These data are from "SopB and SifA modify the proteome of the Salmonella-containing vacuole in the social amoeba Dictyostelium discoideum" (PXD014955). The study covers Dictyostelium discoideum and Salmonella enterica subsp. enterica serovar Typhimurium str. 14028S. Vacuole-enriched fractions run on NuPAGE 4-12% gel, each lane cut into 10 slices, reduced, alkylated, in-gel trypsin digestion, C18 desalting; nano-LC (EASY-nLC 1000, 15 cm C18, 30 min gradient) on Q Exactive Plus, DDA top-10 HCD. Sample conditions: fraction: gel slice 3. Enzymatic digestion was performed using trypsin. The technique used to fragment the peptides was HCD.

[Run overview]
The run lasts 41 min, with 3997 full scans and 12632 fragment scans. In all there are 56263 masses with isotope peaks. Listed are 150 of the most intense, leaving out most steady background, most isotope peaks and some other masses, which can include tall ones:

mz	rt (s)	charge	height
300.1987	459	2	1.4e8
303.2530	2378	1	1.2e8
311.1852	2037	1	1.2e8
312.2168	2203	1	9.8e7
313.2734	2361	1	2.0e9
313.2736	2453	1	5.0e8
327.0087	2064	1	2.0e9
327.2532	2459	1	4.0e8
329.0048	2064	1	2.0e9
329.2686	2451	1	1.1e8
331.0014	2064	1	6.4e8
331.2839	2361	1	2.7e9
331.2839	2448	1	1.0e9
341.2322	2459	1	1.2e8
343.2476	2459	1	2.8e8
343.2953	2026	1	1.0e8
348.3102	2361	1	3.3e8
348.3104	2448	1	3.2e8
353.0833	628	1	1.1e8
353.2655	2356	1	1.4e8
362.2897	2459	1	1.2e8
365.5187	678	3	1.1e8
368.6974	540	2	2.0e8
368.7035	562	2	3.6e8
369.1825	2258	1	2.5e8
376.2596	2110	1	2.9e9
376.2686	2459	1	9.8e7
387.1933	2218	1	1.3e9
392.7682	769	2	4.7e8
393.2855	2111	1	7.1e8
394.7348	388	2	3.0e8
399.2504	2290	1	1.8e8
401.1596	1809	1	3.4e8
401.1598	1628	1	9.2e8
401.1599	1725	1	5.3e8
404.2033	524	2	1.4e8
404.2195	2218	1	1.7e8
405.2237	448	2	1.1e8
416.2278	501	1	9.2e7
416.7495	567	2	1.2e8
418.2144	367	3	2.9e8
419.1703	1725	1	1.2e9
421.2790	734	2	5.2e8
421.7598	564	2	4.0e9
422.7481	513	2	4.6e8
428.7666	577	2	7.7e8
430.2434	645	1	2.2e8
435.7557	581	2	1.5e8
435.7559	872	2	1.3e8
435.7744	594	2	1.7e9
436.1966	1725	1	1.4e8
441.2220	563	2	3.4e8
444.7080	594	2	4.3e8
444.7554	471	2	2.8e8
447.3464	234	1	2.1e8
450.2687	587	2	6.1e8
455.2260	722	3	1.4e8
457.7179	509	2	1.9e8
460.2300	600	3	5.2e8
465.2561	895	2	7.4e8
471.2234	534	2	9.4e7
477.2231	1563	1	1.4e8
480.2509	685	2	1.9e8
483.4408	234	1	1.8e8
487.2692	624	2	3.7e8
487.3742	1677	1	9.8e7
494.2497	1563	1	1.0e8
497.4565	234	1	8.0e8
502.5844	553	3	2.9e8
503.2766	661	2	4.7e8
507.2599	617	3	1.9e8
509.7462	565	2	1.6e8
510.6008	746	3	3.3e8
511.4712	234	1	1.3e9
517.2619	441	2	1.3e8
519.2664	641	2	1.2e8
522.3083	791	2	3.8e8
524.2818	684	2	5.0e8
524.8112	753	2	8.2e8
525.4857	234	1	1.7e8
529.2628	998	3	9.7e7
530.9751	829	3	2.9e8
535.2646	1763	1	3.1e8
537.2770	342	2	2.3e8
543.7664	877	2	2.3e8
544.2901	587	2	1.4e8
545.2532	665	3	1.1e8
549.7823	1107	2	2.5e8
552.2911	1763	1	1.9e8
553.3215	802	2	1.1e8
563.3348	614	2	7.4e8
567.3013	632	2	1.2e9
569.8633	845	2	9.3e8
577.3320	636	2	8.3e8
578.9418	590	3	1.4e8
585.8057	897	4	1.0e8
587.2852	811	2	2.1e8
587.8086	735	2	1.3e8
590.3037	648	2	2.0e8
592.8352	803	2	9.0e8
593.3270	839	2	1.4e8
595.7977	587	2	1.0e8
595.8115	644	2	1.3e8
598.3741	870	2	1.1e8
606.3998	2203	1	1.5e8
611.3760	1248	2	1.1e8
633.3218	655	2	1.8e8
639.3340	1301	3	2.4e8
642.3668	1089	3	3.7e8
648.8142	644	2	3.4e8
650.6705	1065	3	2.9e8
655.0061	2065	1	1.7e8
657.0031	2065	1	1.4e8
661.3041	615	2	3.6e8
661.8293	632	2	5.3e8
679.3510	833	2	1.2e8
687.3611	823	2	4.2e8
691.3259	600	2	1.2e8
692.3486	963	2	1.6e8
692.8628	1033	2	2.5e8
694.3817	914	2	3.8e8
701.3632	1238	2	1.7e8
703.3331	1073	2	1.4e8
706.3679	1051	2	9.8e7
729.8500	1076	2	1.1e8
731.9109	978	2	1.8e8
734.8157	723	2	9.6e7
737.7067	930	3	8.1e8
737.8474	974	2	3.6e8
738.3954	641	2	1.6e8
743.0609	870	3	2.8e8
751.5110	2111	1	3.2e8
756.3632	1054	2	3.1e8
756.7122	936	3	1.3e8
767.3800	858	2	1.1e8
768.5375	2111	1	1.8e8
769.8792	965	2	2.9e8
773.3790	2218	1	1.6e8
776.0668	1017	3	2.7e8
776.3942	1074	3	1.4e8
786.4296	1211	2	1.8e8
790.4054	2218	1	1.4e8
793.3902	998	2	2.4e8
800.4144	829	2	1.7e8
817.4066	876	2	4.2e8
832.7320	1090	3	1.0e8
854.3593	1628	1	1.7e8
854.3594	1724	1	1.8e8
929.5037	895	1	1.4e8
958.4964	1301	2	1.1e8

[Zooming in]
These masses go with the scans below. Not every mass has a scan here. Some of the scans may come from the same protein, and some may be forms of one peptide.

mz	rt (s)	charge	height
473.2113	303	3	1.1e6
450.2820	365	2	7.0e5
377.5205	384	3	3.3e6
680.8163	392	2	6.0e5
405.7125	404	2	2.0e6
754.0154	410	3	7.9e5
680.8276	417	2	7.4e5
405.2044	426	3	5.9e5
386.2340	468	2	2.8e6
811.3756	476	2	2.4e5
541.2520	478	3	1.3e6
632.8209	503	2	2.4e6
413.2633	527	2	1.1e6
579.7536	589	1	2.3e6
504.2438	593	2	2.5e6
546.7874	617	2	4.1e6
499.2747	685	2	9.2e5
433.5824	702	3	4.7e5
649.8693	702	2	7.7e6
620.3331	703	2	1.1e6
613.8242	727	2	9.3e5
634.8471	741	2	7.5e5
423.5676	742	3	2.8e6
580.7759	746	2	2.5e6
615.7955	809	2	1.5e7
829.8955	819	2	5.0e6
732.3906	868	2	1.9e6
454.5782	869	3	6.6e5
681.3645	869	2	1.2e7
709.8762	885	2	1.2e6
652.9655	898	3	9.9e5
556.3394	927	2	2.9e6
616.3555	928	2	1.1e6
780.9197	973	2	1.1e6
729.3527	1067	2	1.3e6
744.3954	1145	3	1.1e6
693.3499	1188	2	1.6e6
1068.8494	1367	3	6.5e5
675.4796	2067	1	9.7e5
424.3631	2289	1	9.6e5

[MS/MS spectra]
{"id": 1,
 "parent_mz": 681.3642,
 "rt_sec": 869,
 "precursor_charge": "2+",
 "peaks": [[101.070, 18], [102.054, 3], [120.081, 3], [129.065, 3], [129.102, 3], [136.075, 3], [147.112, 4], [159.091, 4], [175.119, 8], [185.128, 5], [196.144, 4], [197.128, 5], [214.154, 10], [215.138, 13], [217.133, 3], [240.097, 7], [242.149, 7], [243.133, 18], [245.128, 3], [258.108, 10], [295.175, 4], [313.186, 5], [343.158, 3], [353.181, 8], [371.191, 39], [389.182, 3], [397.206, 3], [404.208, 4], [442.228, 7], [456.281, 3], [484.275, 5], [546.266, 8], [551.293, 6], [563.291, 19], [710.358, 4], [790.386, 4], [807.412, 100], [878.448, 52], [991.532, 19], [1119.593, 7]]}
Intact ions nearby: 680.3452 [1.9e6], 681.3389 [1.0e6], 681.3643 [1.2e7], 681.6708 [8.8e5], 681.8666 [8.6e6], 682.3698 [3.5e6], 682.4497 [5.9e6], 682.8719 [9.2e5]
Likeliest peptide: LEQIAPFPYQR
Estimated confidence: 99%
Protein: Probable 2-oxoadipate dehydrogenase complex component E1 homolog (odhA, Q54VG0)
Assigned peaks: 101.07 -> Imm-Q | 102.05 -> Imm-E | 120.08 -> Imm-F | 136.08 -> Imm-Y | 175.12 -> y_1+ | 185.13 -> internal-IA | 214.15 -> internal-QI-CO | 215.14 -> a_2+ | 217.13 -> internal-PF-CO | 240.10 -> internal-EQ-H2O | 242.15 -> internal-QI | 243.13 -> b_2+ | 245.13 -> internal-PF | 258.11 -> internal-EQ | 313.19 -> internal-QIA | 353.18 -> b_3-H2O+ | 371.19 -> b_3+ | 389.18 -> internal-PYQ | 404.21 -> y_6++ | 442.23 -> internal-EQIA | 456.28 -> a_4+ | 484.28 -> b_4+ | 546.27 -> y_4-NH3+ | 563.29 -> y_4+ | 710.36 -> y_5+ | 790.39 -> y_6-NH3+ | 807.41 -> y_6+ | 878.45 -> y_7+ | 991.53 -> y_8+ | 1119.59 -> y_9+

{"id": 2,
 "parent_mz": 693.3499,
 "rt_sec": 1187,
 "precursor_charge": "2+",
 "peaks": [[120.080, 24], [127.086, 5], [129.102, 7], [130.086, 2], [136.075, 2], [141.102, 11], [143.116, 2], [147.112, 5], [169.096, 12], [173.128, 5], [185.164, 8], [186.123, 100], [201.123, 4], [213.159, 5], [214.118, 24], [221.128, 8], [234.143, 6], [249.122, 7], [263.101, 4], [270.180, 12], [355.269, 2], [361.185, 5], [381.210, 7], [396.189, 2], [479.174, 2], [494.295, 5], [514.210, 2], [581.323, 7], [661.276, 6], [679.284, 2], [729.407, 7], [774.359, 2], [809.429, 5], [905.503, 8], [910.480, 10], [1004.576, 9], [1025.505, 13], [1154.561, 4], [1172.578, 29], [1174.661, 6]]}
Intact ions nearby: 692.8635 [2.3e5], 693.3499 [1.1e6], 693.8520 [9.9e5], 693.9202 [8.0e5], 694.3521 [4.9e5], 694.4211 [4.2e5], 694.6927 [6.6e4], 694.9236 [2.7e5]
Likeliest peptide: NVFDTDLSLFSK
Estimated confidence: 99%
Protein: Ras guanine nucleotide exchange factor F (gefF, Q54C94)
Assigned peaks: 120.08 -> Imm-F | 129.10 -> y_1-H2O+ | 130.09 -> y_1-NH3+ | 147.11 -> y_1+ | 173.13 -> internal-LS-CO | 186.12 -> a_2+ | 201.12 -> internal-LS | 214.12 -> b_2+ | 234.14 -> y_2+ | 263.10 -> internal-FD | 361.19 -> b_3+ | 381.21 -> y_3+ | 479.17 -> internal-FDTD | 494.30 -> y_4+ | 581.32 -> y_5+ | 809.43 -> y_7+ | 910.48 -> y_8+ | 1025.51 -> y_9+ | 1154.56 -> y_10-H2O+ | 1172.58 -> y_10+

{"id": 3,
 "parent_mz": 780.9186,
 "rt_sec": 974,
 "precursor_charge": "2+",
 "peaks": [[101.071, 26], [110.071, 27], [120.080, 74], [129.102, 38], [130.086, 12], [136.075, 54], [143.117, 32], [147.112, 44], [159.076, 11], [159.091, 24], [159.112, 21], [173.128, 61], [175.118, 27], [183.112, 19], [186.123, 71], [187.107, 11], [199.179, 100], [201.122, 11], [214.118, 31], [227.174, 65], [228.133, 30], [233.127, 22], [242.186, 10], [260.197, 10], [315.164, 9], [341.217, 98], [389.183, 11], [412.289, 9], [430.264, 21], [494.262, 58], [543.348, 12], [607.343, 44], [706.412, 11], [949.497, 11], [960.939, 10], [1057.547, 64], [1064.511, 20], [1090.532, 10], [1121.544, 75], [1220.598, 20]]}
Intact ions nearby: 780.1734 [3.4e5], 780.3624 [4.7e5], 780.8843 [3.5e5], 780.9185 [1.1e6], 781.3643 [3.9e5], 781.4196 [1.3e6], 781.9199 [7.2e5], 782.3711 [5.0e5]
Likeliest peptide: LLNVGDDQVISM(ox)LK
Estimated confidence: 99%
Protein: Pre-rRNA-processing protein RIX1 N-terminal domain-containing protein (DDB_G0279809, Q54W97)
Assigned peaks: 101.07 -> Imm-Q | 129.10 -> y_1-H2O+ | 130.09 -> y_1-NH3+ | 147.11 -> y_1+ | 173.13 -> internal-IS-CO | 183.11 -> internal-IS-H2O | 186.12 -> internal-NV-CO | 199.18 -> a_2+ | 201.12 -> internal-IS | 214.12 -> internal-NV | 227.17 -> b_2+ | 228.13 -> internal-LN | 242.19 -> y_2-H2O+ | 260.20 -> y_2+ | 341.22 -> b_3+ | 430.26 -> y_4-CH4SO+ | 494.26 -> y_4+ | 543.35 -> y_5-CH4SO+ | 607.34 -> y_5+ | 706.41 -> y_6+ | 949.50 -> y_8+ | 1057.55 -> y_10-CH4SO+ | 1064.51 -> y_9+ | 1121.54 -> y_10+ | 1220.60 -> y_11+

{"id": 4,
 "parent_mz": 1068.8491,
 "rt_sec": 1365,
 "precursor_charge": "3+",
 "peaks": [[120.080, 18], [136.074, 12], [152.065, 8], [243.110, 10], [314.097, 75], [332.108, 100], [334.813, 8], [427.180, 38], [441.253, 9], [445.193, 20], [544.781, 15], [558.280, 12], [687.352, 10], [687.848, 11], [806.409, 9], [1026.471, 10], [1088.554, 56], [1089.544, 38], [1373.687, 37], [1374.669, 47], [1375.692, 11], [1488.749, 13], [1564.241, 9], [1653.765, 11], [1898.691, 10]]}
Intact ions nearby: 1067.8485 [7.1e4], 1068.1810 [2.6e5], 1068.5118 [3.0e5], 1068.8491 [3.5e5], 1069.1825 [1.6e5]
Likeliest peptide: DDTLINQETNFYFINPSTPANYFHALR at M+3
Estimated confidence: 55%
Protein: Probable 2-oxoadipate dehydrogenase complex component E1 homolog (odhA, Q54VG0), if the peptide is right
Assigned peaks: 120.08 -> Imm-F | 136.07 -> Imm-Y | 243.11 -> internal-NQ | 314.10 -> b_3-H2O+ | 332.11 -> b_3+ | 427.18 -> b_4-H2O+ | 445.19 -> b_4+ | 544.78 -> y_9++ | 558.28 -> b_5+ | 687.35 -> y_12++ | 687.85 -> y_12++ M+1 | 1088.55 -> y_9+ | 1373.69 -> y_12+

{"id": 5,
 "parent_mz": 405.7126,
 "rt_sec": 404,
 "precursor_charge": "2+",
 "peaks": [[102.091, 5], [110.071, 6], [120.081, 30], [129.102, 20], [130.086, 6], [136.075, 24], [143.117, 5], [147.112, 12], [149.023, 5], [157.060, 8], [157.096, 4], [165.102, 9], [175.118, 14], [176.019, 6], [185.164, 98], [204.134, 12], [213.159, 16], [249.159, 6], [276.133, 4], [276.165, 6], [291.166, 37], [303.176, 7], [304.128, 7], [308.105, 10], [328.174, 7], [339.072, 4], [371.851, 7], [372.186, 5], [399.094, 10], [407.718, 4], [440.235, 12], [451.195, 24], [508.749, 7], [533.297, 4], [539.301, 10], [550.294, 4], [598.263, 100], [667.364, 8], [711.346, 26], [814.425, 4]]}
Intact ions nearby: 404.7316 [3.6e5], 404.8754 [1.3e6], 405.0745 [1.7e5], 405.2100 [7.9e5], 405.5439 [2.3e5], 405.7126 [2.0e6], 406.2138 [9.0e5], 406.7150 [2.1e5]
Likeliest peptide: VIFC(cam)SGK
Estimated confidence: 99%
Protein: Probable 2-oxoadipate dehydrogenase complex component E1 homolog (odhA, Q54VG0)
Assigned peaks: 120.08 -> Imm-F | 129.10 -> y_1-H2O+ | 130.09 -> y_1-NH3+ | 147.11 -> y_1+ | 185.16 -> a_2+ | 204.13 -> y_2+ | 213.16 -> b_2+ | 291.17 -> y_3+ | 308.11 -> internal-FC(cam) | 451.20 -> y_4+ | 598.26 -> y_5+ | 711.35 -> y_6+

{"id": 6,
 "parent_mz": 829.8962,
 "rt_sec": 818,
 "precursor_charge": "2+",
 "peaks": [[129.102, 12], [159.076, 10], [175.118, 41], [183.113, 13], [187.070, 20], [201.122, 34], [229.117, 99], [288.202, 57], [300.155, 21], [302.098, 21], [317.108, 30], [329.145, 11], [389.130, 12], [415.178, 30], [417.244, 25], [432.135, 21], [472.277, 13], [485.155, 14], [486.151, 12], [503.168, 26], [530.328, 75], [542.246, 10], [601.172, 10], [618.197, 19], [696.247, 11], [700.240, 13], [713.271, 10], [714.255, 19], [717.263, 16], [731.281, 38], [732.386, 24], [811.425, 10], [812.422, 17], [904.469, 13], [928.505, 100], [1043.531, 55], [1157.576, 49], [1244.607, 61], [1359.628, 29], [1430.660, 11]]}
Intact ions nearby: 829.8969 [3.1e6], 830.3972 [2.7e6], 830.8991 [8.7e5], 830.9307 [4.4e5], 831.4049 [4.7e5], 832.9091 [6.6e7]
Likeliest peptide: IDADSNDVPSDIEIR
Estimated confidence: 99%
Protein: Protein disulfide-isomerase 2 (pdi2, Q54EN4)
Assigned peaks: 159.08 -> internal-DA-CO | 175.12 -> y_1+ | 187.07 -> internal-DA | 201.12 -> a_2+ | 229.12 -> b_2+ | 288.20 -> y_2+ | 300.16 -> b_3+ | 302.10 -> internal-DAD | 317.11 -> internal-DSN | 329.15 -> internal-NDV | 389.13 -> internal-DADS | 415.18 -> b_4+ | 417.24 -> y_3+ | 432.14 -> internal-DSND | 530.33 -> y_4+ | 542.25 -> internal-PSDIE | 713.27 -> b_7-H2O+ | 714.26 -> b_7-NH3+ | 731.28 -> b_7+ | 732.39 -> y_6+ | 811.43 -> y_7-H2O+ | 928.51 -> y_8+ | 1043.53 -> y_9+ | 1157.58 -> y_10+ | 1244.61 -> y_11+ | 1359.63 -> y_12+ | 1430.66 -> y_13+

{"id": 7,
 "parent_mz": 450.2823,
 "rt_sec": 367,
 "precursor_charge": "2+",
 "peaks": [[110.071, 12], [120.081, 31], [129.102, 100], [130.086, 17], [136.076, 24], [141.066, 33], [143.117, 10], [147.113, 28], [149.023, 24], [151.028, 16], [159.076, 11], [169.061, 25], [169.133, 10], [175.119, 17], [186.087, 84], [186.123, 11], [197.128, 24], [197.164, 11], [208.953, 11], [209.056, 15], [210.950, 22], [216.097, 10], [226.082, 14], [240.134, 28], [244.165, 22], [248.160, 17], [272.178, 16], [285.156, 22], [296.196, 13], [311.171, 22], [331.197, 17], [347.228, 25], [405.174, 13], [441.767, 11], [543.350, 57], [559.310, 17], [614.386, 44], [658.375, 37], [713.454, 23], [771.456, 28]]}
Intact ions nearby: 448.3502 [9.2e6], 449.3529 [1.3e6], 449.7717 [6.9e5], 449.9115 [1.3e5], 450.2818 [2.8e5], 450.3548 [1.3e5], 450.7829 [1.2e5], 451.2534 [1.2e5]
Likeliest peptide: KLVLDSPK
Estimated confidence: 99%
Protein: Protein disulfide-isomerase 2 (pdi2, Q54EN4)
Assigned peaks: 129.10 -> y_1-H2O+ | 130.09 -> y_1-NH3+ | 147.11 -> y_1+ | 244.17 -> y_2+ | 331.20 -> y_3+ | 441.77 -> parent-NH3++ | 559.31 -> y_5+ | 658.38 -> y_6+ | 771.46 -> y_7+

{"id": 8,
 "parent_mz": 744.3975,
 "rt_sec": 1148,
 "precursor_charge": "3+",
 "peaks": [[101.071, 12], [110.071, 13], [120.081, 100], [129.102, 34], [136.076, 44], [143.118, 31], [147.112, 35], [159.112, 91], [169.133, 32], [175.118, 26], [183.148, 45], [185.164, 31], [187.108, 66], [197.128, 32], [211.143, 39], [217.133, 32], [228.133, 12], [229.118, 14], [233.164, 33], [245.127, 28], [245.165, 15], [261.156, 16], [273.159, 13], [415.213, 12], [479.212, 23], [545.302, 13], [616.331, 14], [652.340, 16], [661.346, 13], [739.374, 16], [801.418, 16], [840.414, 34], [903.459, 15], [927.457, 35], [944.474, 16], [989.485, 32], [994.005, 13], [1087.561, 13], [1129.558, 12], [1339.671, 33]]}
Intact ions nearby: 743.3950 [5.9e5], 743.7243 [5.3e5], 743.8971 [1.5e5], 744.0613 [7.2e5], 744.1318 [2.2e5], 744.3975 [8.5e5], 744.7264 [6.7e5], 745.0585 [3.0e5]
Likeliest peptide: SVIDSYILPLTTSTSTTTTTK at M+1
Estimated confidence: 90%
Protein: Pre-rRNA-processing protein RIX1 N-terminal domain-containing protein (DDB_G0279809, Q54W97)
Assigned peaks: 129.10 -> y_1-H2O+ | 136.08 -> Imm-Y | 147.11 -> y_1+ | 159.11 -> a_2+ | 187.11 -> b_2+ | 415.21 -> b_4+ | 652.34 -> y_6+ | 661.35 -> y_13-H2O++ | 739.37 -> y_7+ | 840.41 -> y_8+ | 927.46 -> y_9+ | 1129.56 -> y_11+ | 1339.67 -> y_13+

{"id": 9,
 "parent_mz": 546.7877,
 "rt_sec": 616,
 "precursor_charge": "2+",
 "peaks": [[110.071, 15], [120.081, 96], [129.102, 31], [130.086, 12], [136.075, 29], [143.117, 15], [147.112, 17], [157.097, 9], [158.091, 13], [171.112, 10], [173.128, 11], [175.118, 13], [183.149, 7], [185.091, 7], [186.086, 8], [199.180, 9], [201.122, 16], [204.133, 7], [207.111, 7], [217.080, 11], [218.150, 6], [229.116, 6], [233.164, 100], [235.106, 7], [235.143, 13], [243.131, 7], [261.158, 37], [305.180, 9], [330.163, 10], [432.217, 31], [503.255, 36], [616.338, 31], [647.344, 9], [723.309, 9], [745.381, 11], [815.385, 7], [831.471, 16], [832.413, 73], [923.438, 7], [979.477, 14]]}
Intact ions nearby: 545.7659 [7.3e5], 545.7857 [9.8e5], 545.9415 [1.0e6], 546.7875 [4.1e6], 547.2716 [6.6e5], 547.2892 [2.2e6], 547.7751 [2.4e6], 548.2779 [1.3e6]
Likeliest peptide: LFSELAGNNK
Estimated confidence: 99%
Protein: Protein disulfide-isomerase 2 (pdi2, Q54EN4)
Assigned peaks: 120.08 -> Imm-F | 129.10 -> y_1-H2O+ | 130.09 -> y_1-NH3+ | 147.11 -> y_1+ | 207.11 -> internal-FS-CO | 217.08 -> internal-SE | 233.16 -> a_2+ | 235.11 -> internal-FS | 243.13 -> internal-EL | 261.16 -> b_2+ | 330.16 -> internal-SEL | 432.22 -> y_4+ | 503.26 -> y_5+ | 616.34 -> y_6+ | 745.38 -> y_7+ | 815.39 -> b_8-NH3+ | 832.41 -> b_8+ | 979.48 -> y_9+

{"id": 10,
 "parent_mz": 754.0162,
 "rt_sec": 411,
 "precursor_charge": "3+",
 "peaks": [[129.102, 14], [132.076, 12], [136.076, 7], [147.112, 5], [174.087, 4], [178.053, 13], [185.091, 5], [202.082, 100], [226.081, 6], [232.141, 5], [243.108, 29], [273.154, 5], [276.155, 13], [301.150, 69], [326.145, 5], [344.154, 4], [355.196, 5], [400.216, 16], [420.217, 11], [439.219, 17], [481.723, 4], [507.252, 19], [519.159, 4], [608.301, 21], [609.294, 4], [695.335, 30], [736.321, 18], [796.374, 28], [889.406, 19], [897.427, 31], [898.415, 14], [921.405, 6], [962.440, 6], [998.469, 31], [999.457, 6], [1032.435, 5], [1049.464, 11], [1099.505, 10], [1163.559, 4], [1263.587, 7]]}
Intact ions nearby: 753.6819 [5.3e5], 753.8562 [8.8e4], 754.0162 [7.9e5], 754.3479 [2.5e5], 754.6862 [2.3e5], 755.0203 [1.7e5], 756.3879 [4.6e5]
Likeliest peptide: SNVVDTTTNNNTTTTSTSSTGR at M+1
Estimated confidence: 98%
Protein: Pre-rRNA-processing protein RIX1 N-terminal domain-containing protein (DDB_G0279809, Q54W97)
Assigned peaks: 174.09 -> a_2+ | 202.08 -> b_2+ | 232.14 -> y_2+ | 273.15 -> a_3+ | 301.15 -> b_3+ | 400.22 -> b_4+ | 420.22 -> y_4+ | 507.25 -> y_5+ | 608.30 -> y_6+ | 695.34 -> y_7+ | 796.37 -> y_8+ | 897.43 -> y_9+ | 921.41 -> y_18-H2O++ | 998.47 -> y_10+ | 1099.51 -> y_11+

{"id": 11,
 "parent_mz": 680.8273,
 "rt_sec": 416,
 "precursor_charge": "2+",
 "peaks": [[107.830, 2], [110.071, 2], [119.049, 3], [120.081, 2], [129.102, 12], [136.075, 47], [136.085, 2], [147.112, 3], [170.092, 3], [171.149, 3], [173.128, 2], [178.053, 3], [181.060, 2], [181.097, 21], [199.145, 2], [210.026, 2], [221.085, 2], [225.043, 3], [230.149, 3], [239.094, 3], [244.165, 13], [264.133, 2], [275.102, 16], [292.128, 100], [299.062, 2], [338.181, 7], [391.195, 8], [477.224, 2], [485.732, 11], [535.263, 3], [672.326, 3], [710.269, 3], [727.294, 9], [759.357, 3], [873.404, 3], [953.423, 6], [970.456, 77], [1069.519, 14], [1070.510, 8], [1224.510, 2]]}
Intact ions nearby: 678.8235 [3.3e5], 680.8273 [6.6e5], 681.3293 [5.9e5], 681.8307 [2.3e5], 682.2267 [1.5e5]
Likeliest peptide: YQVPNSNANEPK
Estimated confidence: 99%
Protein: Ras guanine nucleotide exchange factor F (gefF, Q54C94)
Assigned peaks: 129.10 -> y_1-H2O+ | 136.08 -> Imm-Y | 147.11 -> y_1+ | 244.17 -> y_2+ | 264.13 -> a_2+ | 275.10 -> b_2-NH3+ | 292.13 -> b_2+ | 391.20 -> b_3+ | 477.22 -> y_9-NH3++ | 485.73 -> y_9++ | 535.26 -> y_10++ | 672.33 -> y_6+ | 759.36 -> y_7+ | 873.40 -> y_8+ | 953.42 -> y_9-NH3+ | 970.46 -> y_9+ | 1069.52 -> y_10+

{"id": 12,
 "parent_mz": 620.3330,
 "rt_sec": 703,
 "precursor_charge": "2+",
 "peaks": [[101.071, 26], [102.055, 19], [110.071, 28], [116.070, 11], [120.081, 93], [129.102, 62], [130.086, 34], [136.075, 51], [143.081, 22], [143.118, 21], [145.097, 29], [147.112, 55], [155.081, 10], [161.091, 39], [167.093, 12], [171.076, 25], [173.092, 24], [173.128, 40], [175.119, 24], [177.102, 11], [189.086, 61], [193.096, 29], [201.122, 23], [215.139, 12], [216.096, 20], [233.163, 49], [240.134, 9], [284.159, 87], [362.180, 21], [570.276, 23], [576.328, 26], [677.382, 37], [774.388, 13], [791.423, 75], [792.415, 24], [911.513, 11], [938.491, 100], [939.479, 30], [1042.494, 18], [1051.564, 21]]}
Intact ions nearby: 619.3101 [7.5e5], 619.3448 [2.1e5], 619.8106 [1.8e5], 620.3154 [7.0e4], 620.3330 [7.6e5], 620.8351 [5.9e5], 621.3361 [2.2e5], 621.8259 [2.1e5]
Likeliest peptide: TSLFNTSTLQK
Estimated confidence: 99%
Protein: Pre-rRNA-processing protein RIX1 N-terminal domain-containing protein (DDB_G0279809, Q54W97)
Assigned peaks: 101.07 -> Imm-Q | 120.08 -> Imm-F | 129.10 -> y_1-H2O+ | 130.09 -> y_1-NH3+ | 147.11 -> y_1+ | 161.09 -> a_2+ | 171.08 -> b_2-H2O+ | 173.13 -> internal-SL-CO | 189.09 -> b_2+ | 201.12 -> internal-SL | 215.14 -> internal-TL | 216.10 -> internal-NT | 284.16 -> b_3-H2O+ | 576.33 -> y_5+ | 677.38 -> y_6+ | 791.42 -> y_7+ | 938.49 -> y_8+ | 1051.56 -> y_9+

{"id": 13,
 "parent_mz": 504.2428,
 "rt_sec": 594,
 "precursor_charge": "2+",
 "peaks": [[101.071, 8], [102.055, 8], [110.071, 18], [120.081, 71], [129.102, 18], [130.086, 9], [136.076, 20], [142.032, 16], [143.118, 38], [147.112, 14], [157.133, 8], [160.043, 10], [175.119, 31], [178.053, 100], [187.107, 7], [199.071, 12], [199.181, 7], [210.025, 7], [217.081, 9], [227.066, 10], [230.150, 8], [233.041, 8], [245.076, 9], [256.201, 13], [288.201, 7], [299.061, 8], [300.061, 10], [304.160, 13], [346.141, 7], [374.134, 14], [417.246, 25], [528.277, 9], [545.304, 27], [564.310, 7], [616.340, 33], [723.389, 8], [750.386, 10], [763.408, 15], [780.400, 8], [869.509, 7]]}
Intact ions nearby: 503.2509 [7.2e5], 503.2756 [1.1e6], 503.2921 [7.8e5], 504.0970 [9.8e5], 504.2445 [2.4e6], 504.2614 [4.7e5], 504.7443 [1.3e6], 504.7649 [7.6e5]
Likeliest peptide: EDFAQIER
Estimated confidence: 98%
Protein: Ras guanine nucleotide exchange factor F (gefF, Q54C94)
Assigned peaks: 101.07 -> Imm-Q | 102.06 -> a_1+ | 120.08 -> Imm-F | 175.12 -> y_1+ | 217.08 -> a_2+ | 227.07 -> b_2-H2O+ | 245.08 -> b_2+ | 304.16 -> y_2+ | 374.13 -> b_3-H2O+ | 417.25 -> y_3+ | 528.28 -> y_4-NH3+ | 545.30 -> y_4+ | 616.34 -> y_5+ | 763.41 -> y_6+

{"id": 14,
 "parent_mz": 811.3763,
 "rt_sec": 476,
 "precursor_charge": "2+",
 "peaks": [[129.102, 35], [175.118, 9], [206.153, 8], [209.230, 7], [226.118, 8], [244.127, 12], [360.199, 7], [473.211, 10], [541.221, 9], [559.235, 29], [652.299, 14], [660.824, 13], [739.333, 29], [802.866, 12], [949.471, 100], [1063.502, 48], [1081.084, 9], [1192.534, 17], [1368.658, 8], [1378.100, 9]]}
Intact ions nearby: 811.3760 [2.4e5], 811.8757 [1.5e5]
Likeliest peptide: ADDKENPISYEGQR
Estimated confidence: 99%
Protein: Protein disulfide-isomerase 2 (pdi2, Q54EN4)
Assigned peaks: 175.12 -> y_1+ | 244.13 -> internal-DK | 360.20 -> y_3+ | 541.22 -> b_5-H2O+ | 559.24 -> b_5+ | 652.30 -> y_5+ | 660.82 -> y_11++ | 739.33 -> y_6+ | 802.87 -> parent-NH3++ | 949.47 -> y_8+ | 1063.50 -> y_9+

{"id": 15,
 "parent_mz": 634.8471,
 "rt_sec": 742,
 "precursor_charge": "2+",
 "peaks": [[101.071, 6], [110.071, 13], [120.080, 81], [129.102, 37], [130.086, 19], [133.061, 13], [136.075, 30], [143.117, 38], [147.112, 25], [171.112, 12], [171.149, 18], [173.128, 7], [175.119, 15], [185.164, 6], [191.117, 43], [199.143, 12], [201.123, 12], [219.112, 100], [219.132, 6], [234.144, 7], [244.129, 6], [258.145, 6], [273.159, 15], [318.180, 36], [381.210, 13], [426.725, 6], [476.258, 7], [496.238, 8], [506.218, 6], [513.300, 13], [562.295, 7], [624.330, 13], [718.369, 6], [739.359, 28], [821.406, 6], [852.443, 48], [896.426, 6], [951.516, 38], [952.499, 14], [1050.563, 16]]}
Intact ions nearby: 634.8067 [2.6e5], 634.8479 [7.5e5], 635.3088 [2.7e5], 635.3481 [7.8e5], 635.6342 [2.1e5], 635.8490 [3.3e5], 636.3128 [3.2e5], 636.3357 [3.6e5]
Likeliest peptide: FAVVIDKDFSK
Estimated confidence: 99%
Protein: Protein disulfide-isomerase 2 (pdi2, Q54EN4)
Assigned peaks: 120.08 -> Imm-F | 129.10 -> y_1-H2O+ | 130.09 -> y_1-NH3+ | 143.12 -> internal-AV-CO | 147.11 -> y_1+ | 171.11 -> internal-AV | 171.15 -> internal-VV-CO | 191.12 -> a_2+ | 199.14 -> internal-VV | 219.11 -> b_2+ | 234.14 -> y_2+ | 244.13 -> internal-DK | 318.18 -> b_3+ | 381.21 -> y_3+ | 426.73 -> y_7++ | 476.26 -> y_8++ | 496.24 -> y_4+ | 624.33 -> y_5+ | 739.36 -> y_6+ | 852.44 -> y_7+ | 951.52 -> y_8+

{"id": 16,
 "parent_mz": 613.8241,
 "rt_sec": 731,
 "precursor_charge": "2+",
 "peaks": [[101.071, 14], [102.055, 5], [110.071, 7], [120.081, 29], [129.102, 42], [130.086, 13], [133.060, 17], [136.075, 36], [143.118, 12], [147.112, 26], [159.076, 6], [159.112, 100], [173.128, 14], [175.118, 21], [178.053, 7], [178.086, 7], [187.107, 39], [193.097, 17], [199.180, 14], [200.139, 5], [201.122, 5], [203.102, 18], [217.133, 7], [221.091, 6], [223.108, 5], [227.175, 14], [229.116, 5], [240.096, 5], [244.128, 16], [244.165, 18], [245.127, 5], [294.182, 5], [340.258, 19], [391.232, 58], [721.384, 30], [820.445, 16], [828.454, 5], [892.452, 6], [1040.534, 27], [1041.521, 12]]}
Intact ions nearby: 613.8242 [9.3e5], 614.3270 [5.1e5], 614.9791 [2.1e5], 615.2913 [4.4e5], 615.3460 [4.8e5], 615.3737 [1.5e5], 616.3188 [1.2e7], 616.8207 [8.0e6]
Likeliest peptide: SVGYVSSGVPFK
Estimated confidence: 99%
Protein: WD40 repeat-containing protein (wdr36, Q550V0)
Assigned peaks: 120.08 -> Imm-F | 129.10 -> y_1-H2O+ | 130.09 -> y_1-NH3+ | 136.08 -> Imm-Y | 147.11 -> y_1+ | 159.11 -> a_2+ | 187.11 -> b_2+ | 193.10 -> internal-GY-CO | 217.13 -> internal-PF-CO | 221.09 -> internal-GY | 244.13 -> b_3+ | 245.13 -> internal-PF | 294.18 -> y_2+ | 391.23 -> y_3+ | 721.38 -> y_7+ | 820.45 -> y_8+ | 1040.53 -> y_10+

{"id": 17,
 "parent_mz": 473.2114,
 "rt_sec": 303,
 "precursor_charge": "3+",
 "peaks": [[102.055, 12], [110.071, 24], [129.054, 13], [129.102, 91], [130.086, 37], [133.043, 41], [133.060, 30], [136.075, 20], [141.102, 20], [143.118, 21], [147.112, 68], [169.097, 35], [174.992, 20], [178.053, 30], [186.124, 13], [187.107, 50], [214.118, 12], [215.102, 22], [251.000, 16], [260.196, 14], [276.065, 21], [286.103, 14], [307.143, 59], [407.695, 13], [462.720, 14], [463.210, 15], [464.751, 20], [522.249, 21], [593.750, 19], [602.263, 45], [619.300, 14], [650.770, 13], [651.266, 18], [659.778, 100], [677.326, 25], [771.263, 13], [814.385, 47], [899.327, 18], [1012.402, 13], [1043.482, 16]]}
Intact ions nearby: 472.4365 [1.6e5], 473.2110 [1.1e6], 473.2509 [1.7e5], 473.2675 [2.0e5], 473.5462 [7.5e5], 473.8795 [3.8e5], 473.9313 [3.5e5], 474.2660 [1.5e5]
Likeliest peptide: VDC(cam)TQHEQLC(cam)K
Estimated confidence: 99%
Protein: Protein disulfide-isomerase 2 (pdi2, Q54EN4)
Assigned peaks: 102.06 -> Imm-E | 110.07 -> Imm-H | 129.10 -> y_1-H2O+ | 130.09 -> y_1-NH3+ | 133.04 -> Imm-C(cam) | 147.11 -> y_1+ | 187.11 -> a_2+ | 215.10 -> b_2+ | 276.07 -> internal-DC(cam) | 307.14 -> y_2+ | 407.70 -> y_6++ | 462.72 -> y_7-H2O++ | 463.21 -> y_7-NH3++ | 522.25 -> y_8++ | 593.75 -> y_9-NH3++ | 602.26 -> y_9++ | 650.77 -> y_10-H2O++ | 651.27 -> y_10-NH3++ | 659.78 -> y_10++ | 677.33 -> y_5+ | 814.39 -> y_6+ | 1043.48 -> y_8+

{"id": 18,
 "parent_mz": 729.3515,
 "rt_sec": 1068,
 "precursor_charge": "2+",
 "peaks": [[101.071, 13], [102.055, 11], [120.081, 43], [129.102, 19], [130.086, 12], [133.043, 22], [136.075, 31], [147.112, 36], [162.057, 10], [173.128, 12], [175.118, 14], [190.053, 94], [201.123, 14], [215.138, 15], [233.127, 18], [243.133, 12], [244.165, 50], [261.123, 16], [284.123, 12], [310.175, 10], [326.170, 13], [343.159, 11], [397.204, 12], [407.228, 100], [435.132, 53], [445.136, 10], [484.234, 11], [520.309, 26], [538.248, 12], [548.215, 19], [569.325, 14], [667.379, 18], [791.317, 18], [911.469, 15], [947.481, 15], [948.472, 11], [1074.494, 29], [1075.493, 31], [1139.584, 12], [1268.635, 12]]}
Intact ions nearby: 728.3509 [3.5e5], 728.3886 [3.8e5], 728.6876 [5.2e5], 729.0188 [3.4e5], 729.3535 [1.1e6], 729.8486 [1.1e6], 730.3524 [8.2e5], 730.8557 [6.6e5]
Likeliest peptide: (ac)-M(ox)ESGSQIFLPYK
Estimated confidence: 99%
Protein: WD40 repeat-containing protein (wdr36, Q550V0)
Assigned peaks: 101.07 -> Imm-Q | 102.06 -> Imm-E | 120.08 -> Imm-F | 129.10 -> y_1-H2O+ | 130.09 -> y_1-NH3+ | 136.08 -> Imm-Y | 147.11 -> y_1+ | 162.06 -> a_1+ | 190.05 -> b_1+ | 233.13 -> internal-PY-CO | 261.12 -> internal-PY | 310.18 -> y_2+ | 407.23 -> y_3+ | 445.14 -> b_4-H2O+ | 520.31 -> y_4+ | 667.38 -> y_5+ | 791.32 -> b_7+

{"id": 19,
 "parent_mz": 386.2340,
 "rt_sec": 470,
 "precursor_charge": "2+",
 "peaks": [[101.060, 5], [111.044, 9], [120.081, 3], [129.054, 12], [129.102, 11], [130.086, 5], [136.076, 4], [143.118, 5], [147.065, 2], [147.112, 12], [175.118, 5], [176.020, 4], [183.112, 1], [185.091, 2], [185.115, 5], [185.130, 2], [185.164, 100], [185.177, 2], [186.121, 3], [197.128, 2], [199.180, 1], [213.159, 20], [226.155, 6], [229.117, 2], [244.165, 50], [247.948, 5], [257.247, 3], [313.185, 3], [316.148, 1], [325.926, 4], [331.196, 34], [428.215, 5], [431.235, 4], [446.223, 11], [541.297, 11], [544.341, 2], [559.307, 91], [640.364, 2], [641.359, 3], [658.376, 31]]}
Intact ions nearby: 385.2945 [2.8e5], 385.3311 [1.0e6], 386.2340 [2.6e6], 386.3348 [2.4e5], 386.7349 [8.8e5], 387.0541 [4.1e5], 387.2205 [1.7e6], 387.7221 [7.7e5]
Against scan 7, this peptide measures about 128.10 Da lighter. Shared peaks include that scan's y_1+, y_2+, y_3+, y_5+ and y_6+.
Likeliest peptide: LVLDSPK
Estimated confidence: 99%
Protein: Protein disulfide-isomerase 2 (pdi2, Q54EN4)
Assigned peaks: 129.10 -> y_1-H2O+ | 130.09 -> y_1-NH3+ | 147.11 -> y_1+ | 185.09 -> internal-SP | 185.16 -> a_2+ | 213.16 -> b_2+ | 226.16 -> y_2-H2O+ | 229.12 -> internal-LD | 244.17 -> y_2+ | 313.19 -> y_3-H2O+ | 316.15 -> internal-LDS | 331.20 -> y_3+ | 428.22 -> y_4-H2O+ | 446.22 -> y_4+ | 541.30 -> y_5-H2O+ | 559.31 -> y_5+ | 640.36 -> y_6-H2O+ | 658.38 -> y_6+

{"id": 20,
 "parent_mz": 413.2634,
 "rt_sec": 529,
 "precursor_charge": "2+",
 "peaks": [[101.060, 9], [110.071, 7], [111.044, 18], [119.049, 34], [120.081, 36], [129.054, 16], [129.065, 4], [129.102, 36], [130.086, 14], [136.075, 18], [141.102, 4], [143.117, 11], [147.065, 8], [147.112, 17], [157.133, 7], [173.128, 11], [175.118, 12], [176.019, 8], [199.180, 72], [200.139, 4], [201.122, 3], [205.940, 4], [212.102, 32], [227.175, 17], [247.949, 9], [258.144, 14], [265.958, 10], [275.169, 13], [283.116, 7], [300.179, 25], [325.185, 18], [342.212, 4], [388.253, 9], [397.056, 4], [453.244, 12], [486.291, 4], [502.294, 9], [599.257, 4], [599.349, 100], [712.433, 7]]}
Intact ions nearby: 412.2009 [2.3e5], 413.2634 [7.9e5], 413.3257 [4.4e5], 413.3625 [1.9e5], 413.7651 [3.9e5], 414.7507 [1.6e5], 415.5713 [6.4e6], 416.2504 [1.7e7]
Likeliest peptide: ILPNIQK
Estimated confidence: 99%
Protein: WD40 repeat-containing protein (wdr36, Q550V0)
Assigned peaks: 129.10 -> y_1-H2O+ | 130.09 -> y_1-NH3+ | 147.11 -> y_1+ | 199.18 -> a_2+ | 212.10 -> internal-PN | 227.18 -> b_2+ | 258.14 -> y_2-NH3+ | 275.17 -> y_2+ | 300.18 -> y_5++ | 325.19 -> internal-LPN | 388.25 -> y_3+ | 453.24 -> internal-PNIQ | 502.29 -> y_4+ | 599.35 -> y_5+ | 712.43 -> y_6+

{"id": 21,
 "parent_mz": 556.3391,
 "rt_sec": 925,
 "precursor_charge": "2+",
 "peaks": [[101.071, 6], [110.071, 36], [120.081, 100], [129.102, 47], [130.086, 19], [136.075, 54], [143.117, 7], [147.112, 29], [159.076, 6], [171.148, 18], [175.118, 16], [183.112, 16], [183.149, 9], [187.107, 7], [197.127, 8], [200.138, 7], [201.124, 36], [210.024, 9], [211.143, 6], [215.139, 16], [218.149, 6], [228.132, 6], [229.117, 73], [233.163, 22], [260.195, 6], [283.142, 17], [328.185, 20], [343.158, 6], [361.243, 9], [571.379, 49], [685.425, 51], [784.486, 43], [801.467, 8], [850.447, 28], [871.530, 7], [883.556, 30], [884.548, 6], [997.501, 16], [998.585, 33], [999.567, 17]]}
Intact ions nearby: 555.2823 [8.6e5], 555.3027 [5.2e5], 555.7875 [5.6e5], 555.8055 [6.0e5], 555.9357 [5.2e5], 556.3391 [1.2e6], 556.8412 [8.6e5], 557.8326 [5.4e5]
Likeliest peptide: IDVVNPLTIK
Estimated confidence: 99%
Protein: WD40 repeat-containing protein (wdr36, Q550V0)
Assigned peaks: 129.10 -> y_1-H2O+ | 130.09 -> y_1-NH3+ | 147.11 -> y_1+ | 183.15 -> internal-PL-CO | 197.13 -> internal-LT-H2O | 201.12 -> a_2+ | 211.14 -> internal-PL | 215.14 -> internal-LT | 229.12 -> b_2+ | 260.20 -> y_2+ | 328.19 -> b_3+ | 361.24 -> y_3+ | 571.38 -> y_5+ | 685.43 -> y_6+ | 784.49 -> y_7+ | 883.56 -> y_8+ | 998.59 -> y_9+

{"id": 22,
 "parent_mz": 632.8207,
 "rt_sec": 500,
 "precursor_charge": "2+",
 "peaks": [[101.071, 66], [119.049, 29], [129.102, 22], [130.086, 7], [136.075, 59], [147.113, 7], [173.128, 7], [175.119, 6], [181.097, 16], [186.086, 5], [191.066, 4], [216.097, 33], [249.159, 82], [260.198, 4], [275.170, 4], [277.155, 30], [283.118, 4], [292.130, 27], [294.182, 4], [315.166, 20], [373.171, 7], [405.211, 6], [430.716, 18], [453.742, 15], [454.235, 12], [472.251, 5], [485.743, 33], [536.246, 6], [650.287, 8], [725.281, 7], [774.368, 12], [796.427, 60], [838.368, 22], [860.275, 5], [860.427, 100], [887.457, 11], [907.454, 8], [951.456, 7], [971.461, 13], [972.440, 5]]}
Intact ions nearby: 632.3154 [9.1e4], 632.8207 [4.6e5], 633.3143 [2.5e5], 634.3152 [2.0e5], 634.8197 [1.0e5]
Likeliest peptide: IYQPLNNM(ox)GAK
Estimated confidence: 90%
Protein: Probable 2-oxoadipate dehydrogenase complex component E1 homolog (odhA, Q54VG0)
Assigned peaks: 101.07 -> Imm-Q | 129.10 -> y_1-H2O+ | 130.09 -> y_1-NH3+ | 136.08 -> Imm-Y | 147.11 -> y_1+ | 249.16 -> a_2+ | 275.17 -> y_3+ | 277.16 -> b_2+ | 292.13 -> internal-YQ | 405.21 -> b_3+ | 430.72 -> y_8++ | 472.25 -> y_5-CH4SO+ | 536.25 -> y_5+ | 650.29 -> y_6+ | 796.43 -> y_8-CH4SO+ | 860.43 -> y_8+ | 971.46 -> y_9-NH3+

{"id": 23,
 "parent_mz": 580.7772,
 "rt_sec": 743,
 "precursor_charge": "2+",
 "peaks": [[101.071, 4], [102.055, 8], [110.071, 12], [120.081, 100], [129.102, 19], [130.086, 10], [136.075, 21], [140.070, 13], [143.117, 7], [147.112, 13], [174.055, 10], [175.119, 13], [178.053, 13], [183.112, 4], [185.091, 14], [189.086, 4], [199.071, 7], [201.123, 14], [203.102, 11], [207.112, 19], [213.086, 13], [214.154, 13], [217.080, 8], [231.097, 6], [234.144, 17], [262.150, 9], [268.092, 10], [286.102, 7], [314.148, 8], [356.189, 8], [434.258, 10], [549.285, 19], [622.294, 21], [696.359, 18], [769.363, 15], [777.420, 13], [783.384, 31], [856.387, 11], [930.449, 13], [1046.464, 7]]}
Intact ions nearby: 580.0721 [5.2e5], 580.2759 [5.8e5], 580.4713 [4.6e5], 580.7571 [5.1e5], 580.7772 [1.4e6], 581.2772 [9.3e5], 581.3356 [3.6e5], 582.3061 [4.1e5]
Likeliest peptide: ETFSFDTVSK
Estimated confidence: 99%
Protein: Protein disulfide-isomerase 2 (pdi2, Q54EN4)
Assigned peaks: 102.06 -> a_1+ | 120.08 -> Imm-F | 129.10 -> y_1-H2O+ | 130.09 -> y_1-NH3+ | 147.11 -> y_1+ | 183.11 -> internal-TV-H2O | 189.09 -> internal-DT-CO | 199.07 -> internal-DT-H2O | 201.12 -> internal-TV | 203.10 -> a_2+ | 213.09 -> b_2-H2O+ | 217.08 -> internal-DT | 231.10 -> b_2+ | 234.14 -> y_2+ | 434.26 -> y_4+ | 549.29 -> y_5+ | 696.36 -> y_6+ | 783.38 -> y_7+ | 930.45 -> y_8+

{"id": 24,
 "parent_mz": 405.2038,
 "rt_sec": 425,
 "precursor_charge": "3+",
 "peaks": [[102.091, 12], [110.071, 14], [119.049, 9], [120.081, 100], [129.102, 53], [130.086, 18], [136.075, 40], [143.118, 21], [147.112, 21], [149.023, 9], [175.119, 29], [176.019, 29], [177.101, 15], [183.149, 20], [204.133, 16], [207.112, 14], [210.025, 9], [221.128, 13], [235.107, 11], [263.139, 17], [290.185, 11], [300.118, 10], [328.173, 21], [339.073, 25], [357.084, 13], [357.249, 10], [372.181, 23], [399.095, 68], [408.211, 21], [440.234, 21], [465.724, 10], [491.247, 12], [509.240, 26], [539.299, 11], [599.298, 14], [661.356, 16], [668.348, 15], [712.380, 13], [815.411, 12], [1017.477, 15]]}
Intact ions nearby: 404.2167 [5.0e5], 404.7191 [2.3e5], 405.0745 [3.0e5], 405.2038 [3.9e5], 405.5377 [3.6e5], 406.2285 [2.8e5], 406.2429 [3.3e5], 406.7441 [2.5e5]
Likeliest peptide: VPSDFQ(deam)VHQR
Estimated confidence: 99%
Protein: Probable 2-oxoadipate dehydrogenase complex component E1 homolog (odhA, Q54VG0)
Assigned peaks: 110.07 -> Imm-H | 120.08 -> Imm-F | 175.12 -> y_1+ | 300.12 -> internal-PSD | 372.18 -> y_9+++ | 408.21 -> y_6++ | 440.23 -> y_3+ | 465.72 -> y_7++ | 509.24 -> y_8++ | 539.30 -> y_4+ | 668.35 -> y_5+ | 815.41 -> y_6+ | 1017.48 -> y_8+

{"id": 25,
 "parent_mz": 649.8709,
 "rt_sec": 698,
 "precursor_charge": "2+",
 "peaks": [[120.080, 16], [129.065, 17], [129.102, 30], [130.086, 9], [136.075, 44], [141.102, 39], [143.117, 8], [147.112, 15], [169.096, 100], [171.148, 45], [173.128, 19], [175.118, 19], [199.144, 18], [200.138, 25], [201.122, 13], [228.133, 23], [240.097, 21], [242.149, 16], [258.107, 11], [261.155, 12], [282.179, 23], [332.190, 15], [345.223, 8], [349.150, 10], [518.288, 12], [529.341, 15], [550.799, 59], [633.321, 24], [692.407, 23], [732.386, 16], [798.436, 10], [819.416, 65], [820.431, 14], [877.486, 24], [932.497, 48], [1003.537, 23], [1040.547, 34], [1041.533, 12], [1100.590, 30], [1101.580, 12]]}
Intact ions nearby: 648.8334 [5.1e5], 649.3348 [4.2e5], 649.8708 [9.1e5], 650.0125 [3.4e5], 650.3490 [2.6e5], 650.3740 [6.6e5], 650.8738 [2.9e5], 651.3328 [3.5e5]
Likeliest peptide: VVPAISVDSVANK
Estimated confidence: 99%
Protein: Protein disulfide-isomerase 2 (pdi2, Q54EN4)
Assigned peaks: 129.10 -> y_1-H2O+ | 130.09 -> y_1-NH3+ | 141.10 -> internal-PA-CO | 147.11 -> y_1+ | 169.10 -> internal-PA | 171.15 -> a_2+ | 173.13 -> internal-IS-CO | 199.14 -> b_2+ | 201.12 -> internal-IS | 261.16 -> y_2+ | 282.18 -> internal-PAI | 332.19 -> y_3+ | 518.29 -> y_5+ | 550.80 -> y_11++ | 633.32 -> y_6+ | 732.39 -> y_7+ | 819.42 -> y_8+ | 932.50 -> y_9+ | 1003.54 -> y_10+ | 1100.59 -> y_11+

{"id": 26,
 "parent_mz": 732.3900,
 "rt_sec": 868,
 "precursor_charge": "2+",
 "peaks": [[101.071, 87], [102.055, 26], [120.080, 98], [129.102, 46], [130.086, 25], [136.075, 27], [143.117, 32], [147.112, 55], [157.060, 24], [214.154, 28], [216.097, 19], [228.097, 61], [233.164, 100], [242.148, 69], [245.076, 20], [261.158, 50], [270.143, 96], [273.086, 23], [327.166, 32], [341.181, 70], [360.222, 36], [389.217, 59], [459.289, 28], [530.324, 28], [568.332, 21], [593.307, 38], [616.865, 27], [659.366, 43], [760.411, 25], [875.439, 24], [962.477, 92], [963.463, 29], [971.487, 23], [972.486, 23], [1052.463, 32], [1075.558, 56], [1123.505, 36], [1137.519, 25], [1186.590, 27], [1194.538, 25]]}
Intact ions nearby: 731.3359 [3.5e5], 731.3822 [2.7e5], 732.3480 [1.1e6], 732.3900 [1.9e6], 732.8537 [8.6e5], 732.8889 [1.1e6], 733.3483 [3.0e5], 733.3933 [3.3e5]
Likeliest peptide: FLQLSDTEAVNVK
Estimated confidence: 99%
Protein: Probable 2-oxoadipate dehydrogenase complex component E1 homolog (odhA, Q54VG0)
Assigned peaks: 101.07 -> Imm-Q | 102.06 -> Imm-E | 120.08 -> Imm-F | 129.10 -> y_1-H2O+ | 130.09 -> y_1-NH3+ | 147.11 -> y_1+ | 214.15 -> internal-LQ-CO | 233.16 -> a_2+ | 242.15 -> internal-LQ | 261.16 -> b_2+ | 360.22 -> y_3+ | 389.22 -> b_3+ | 459.29 -> y_4+ | 530.32 -> y_5+ | 593.31 -> y_11-H2O++ | 659.37 -> y_6+ | 760.41 -> y_7+ | 875.44 -> y_8+ | 962.48 -> y_9+ | 1075.56 -> y_10+ | 1186.59 -> y_11-NH3+

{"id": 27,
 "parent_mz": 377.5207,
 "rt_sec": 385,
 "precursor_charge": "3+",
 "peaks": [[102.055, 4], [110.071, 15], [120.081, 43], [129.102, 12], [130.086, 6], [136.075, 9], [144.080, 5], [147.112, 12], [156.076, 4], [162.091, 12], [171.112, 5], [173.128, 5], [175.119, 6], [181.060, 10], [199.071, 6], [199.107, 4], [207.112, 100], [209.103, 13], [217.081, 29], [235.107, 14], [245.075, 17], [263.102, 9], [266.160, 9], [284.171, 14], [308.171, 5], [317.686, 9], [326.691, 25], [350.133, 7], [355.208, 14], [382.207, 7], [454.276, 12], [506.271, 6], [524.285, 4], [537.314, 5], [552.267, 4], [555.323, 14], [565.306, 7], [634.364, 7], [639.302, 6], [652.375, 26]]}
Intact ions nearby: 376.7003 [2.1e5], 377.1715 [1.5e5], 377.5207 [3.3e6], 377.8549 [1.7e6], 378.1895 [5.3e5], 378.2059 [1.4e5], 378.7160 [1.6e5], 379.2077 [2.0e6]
Likeliest peptide: SFDEPTVAHK
Estimated confidence: 99%
Protein: Protein disulfide-isomerase 2 (pdi2, Q54EN4)
Assigned peaks: 102.06 -> Imm-E | 110.07 -> Imm-H | 120.08 -> Imm-F | 129.10 -> y_1-H2O+ | 130.09 -> y_1-NH3+ | 147.11 -> y_1+ | 171.11 -> internal-VA | 199.11 -> internal-PT | 207.11 -> a_2+ | 209.10 -> internal-AH | 217.08 -> internal-DE-CO | 235.11 -> b_2+ | 245.08 -> internal-DE | 263.10 -> internal-FD | 266.16 -> y_2-H2O+ | 284.17 -> y_2+ | 308.17 -> internal-VAH | 317.69 -> y_6-H2O++ | 326.69 -> y_6++ | 350.13 -> b_3+ | 355.21 -> y_3+ | 382.21 -> y_7-H2O++ | 454.28 -> y_4+ | 506.27 -> internal-PTVAH | 537.31 -> y_5-H2O+ | 555.32 -> y_5+ | 634.36 -> y_6-H2O+ | 652.38 -> y_6+

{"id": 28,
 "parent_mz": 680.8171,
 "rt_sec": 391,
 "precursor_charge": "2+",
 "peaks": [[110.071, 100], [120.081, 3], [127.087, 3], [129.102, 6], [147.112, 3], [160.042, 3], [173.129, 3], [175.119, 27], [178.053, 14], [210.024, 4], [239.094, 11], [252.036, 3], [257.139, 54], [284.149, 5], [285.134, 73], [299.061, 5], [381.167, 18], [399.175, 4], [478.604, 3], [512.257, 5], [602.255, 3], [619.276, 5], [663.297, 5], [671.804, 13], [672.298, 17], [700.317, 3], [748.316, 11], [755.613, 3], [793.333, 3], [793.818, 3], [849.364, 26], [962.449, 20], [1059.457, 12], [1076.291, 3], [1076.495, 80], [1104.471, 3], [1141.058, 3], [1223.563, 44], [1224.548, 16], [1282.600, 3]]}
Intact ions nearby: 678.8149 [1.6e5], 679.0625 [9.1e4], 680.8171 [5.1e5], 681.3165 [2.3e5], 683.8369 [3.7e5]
Likeliest peptide: HFNLTEQNSDR
Estimated confidence: 99%
Protein: Probable 2-oxoadipate dehydrogenase complex component E1 homolog (odhA, Q54VG0)
Assigned peaks: 110.07 -> Imm-H | 120.08 -> Imm-F | 175.12 -> y_1+ | 257.14 -> a_2+ | 285.13 -> b_2+ | 381.17 -> b_3-H2O+ | 399.18 -> b_3+ | 512.26 -> b_4+ | 602.26 -> y_5-NH3+ | 619.28 -> y_5+ | 671.80 -> parent-H2O++ | 672.30 -> parent-NH3++ | 748.32 -> y_6+ | 849.36 -> y_7+ | 962.45 -> y_8+ | 1059.46 -> y_9-NH3+ | 1076.50 -> y_9+ | 1223.56 -> y_10+

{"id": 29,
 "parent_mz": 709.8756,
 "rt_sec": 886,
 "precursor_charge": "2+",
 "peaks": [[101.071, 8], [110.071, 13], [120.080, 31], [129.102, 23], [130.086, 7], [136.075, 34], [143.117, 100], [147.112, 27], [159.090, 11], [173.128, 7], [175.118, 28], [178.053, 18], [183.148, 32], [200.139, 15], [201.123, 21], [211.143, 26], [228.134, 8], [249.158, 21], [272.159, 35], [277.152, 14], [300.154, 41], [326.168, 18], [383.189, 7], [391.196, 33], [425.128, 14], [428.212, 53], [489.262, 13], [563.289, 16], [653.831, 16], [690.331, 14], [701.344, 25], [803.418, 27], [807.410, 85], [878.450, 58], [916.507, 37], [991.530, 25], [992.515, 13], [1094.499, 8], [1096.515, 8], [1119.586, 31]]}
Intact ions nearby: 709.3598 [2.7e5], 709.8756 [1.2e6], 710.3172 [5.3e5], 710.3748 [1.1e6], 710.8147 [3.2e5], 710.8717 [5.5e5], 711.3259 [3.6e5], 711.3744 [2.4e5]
Likeliest peptide: LE(cam)QIAPFPYQR
Estimated confidence: 40%
Runners-up: (cam)-LEQIAPFPYQR, 35%
The site of the modification is ambiguous.
Protein: Probable 2-oxoadipate dehydrogenase complex component E1 homolog (odhA, Q54VG0), if the peptide is right
Assigned peaks, assuming the first: 101.07 -> Imm-Q | 120.08 -> Imm-F | 136.08 -> Imm-Y | 175.12 -> y_1+ | 272.16 -> a_2+ | 300.15 -> b_2+ | 428.21 -> b_3+ | 563.29 -> y_4+ | 807.41 -> y_6+ | 878.45 -> y_7+ | 991.53 -> y_8+ | 1119.59 -> y_9+

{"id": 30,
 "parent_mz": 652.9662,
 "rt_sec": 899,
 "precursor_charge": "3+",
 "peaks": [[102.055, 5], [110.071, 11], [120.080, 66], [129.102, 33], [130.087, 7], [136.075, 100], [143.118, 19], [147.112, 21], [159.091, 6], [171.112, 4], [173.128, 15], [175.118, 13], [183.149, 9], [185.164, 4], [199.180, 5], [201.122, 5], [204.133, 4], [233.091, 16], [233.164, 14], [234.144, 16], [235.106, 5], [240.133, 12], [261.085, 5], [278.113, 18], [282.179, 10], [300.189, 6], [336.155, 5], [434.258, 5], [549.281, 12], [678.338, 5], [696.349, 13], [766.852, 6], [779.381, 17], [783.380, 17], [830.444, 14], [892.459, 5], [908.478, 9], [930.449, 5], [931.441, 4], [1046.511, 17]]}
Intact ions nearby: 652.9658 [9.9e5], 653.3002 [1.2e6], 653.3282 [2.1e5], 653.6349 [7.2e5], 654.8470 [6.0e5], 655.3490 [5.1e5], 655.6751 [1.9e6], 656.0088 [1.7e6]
Compared with scan 23, this peptide measures about 796.34 Da heavier. The peaks in common include scan 23's y_1+, y_2+, y_4+, y_5+, y_6+, y_7+ and y_8+.
Likeliest peptide: YNFDEKETFSFDTVSK
Estimated confidence: 99%
Protein: Protein disulfide-isomerase 2 (pdi2, Q54EN4)
Assigned peaks: 102.06 -> Imm-E | 120.08 -> Imm-F | 129.10 -> y_1-H2O+ | 130.09 -> y_1-NH3+ | 136.08 -> Imm-Y | 147.11 -> y_1+ | 173.13 -> internal-TV-CO | 201.12 -> internal-TV | 234.14 -> y_2+ | 235.11 -> internal-FS | 261.09 -> b_2-NH3+ | 278.11 -> b_2+ | 336.16 -> internal-TFS | 434.26 -> y_4+ | 549.28 -> y_5+ | 678.34 -> y_6-H2O+ | 696.35 -> y_6+ | 766.85 -> y_13++ | 783.38 -> y_7+ | 930.45 -> y_8+

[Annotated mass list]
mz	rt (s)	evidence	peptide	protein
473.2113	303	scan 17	VDC(cam)TQHEQLC(cam)K	pdi2
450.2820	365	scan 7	KLVLDSPK	pdi2
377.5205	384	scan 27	SFDEPTVAHK	pdi2
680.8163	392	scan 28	HFNLTEQNSDR	odhA
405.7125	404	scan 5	VIFC(cam)SGK	odhA
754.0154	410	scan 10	SNVVDTTTNNNTTTTSTSSTGR at M+1	Pre-rRNA-processing protein RIX1 N-terminal domain-containing protein (Q54W97)
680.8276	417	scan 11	YQVPNSNANEPK	gefF
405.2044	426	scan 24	VPSDFQ(deam)VHQR	odhA
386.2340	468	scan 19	LVLDSPK	pdi2
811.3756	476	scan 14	ADDKENPISYEGQR	pdi2
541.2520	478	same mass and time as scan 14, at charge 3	ADDKENPISYEGQR	pdi2
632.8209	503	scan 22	IYQPLNNM(ox)GAK	odhA
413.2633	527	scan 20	ILPNIQK	wdr36
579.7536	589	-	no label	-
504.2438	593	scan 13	EDFAQIER	gefF
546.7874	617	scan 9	LFSELAGNNK	pdi2
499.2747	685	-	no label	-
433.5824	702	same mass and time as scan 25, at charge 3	VVPAISVDSVANK	pdi2
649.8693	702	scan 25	VVPAISVDSVANK	pdi2
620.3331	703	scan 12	TSLFNTSTLQK	Pre-rRNA-processing protein RIX1 N-terminal domain-containing protein (Q54W97)
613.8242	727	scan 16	SVGYVSSGVPFK	wdr36
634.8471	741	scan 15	FAVVIDKDFSK	pdi2
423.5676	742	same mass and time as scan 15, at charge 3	FAVVIDKDFSK	pdi2
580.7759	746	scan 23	ETFSFDTVSK	pdi2
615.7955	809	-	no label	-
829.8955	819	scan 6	IDADSNDVPSDIEIR	pdi2
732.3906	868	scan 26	FLQLSDTEAVNVK	odhA
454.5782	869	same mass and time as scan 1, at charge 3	LEQIAPFPYQR	odhA
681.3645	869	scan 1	LEQIAPFPYQR	odhA
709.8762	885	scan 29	LE(cam)QIAPFPYQR (only a guess)	odhA, if the peptide is right
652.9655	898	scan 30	YNFDEKETFSFDTVSK	pdi2
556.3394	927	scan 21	IDVVNPLTIK	wdr36
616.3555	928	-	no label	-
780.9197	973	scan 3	LLNVGDDQVISM(ox)LK	Pre-rRNA-processing protein RIX1 N-terminal domain-containing protein (Q54W97)
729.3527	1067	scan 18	(ac)-M(ox)ESGSQIFLPYK	wdr36
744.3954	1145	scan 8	SVIDSYILPLTTSTSTTTTTK at M+1	Pre-rRNA-processing protein RIX1 N-terminal domain-containing protein (Q54W97)
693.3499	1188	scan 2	NVFDTDLSLFSK	gefF
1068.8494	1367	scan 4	DDTLINQETNFYFINPSTPANYFHALR at M+3 (uncertain)	odhA, if the peptide is right
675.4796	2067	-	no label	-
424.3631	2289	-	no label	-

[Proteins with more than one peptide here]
- Scans 1, 5, 22, 24, 26 and 28: 6 peptides of Probable 2-oxoadipate dehydrogenase complex component E1 homolog (odhA, Q54VG0). These scans cover residues 517-526, 580-601, 689-701, 785-791 and 813-823 of its 900 residues. Scans 4 and 29 may belong here too.
- Scans 2, 11 and 13: 3 peptides of Ras guanine nucleotide exchange factor F (gefF, Q54C94). These scans cover residues 614-625, 725-736 and 993-1000 of its 1127 residues.
- Scans 3, 8, 10 and 12: 4 peptides of Pre-rRNA-processing protein RIX1 N-terminal domain-containing protein (DDB_G0279809, Q54W97). These scans cover residues 88-108, 388-409, 419-432 and 926-936 of its 976 residues.
- Scans 6, 7, 9, 14, 15, 17, 19, 23, 25, 27 and 30: 11 peptides of Protein disulfide-isomerase 2 (pdi2, Q54EN4). These scans cover residues 98-108, 184-193, 198-208, 222-231, 321-333, 336-351, 388-395, 434-448 and 458-471 of its 513 residues.
- Scans 16, 18, 20 and 21: 4 peptides of WD40 repeat-containing protein (wdr36, Q550V0). These scans cover residues 1-24, 454-460 and 789-798 of its 1026 residues.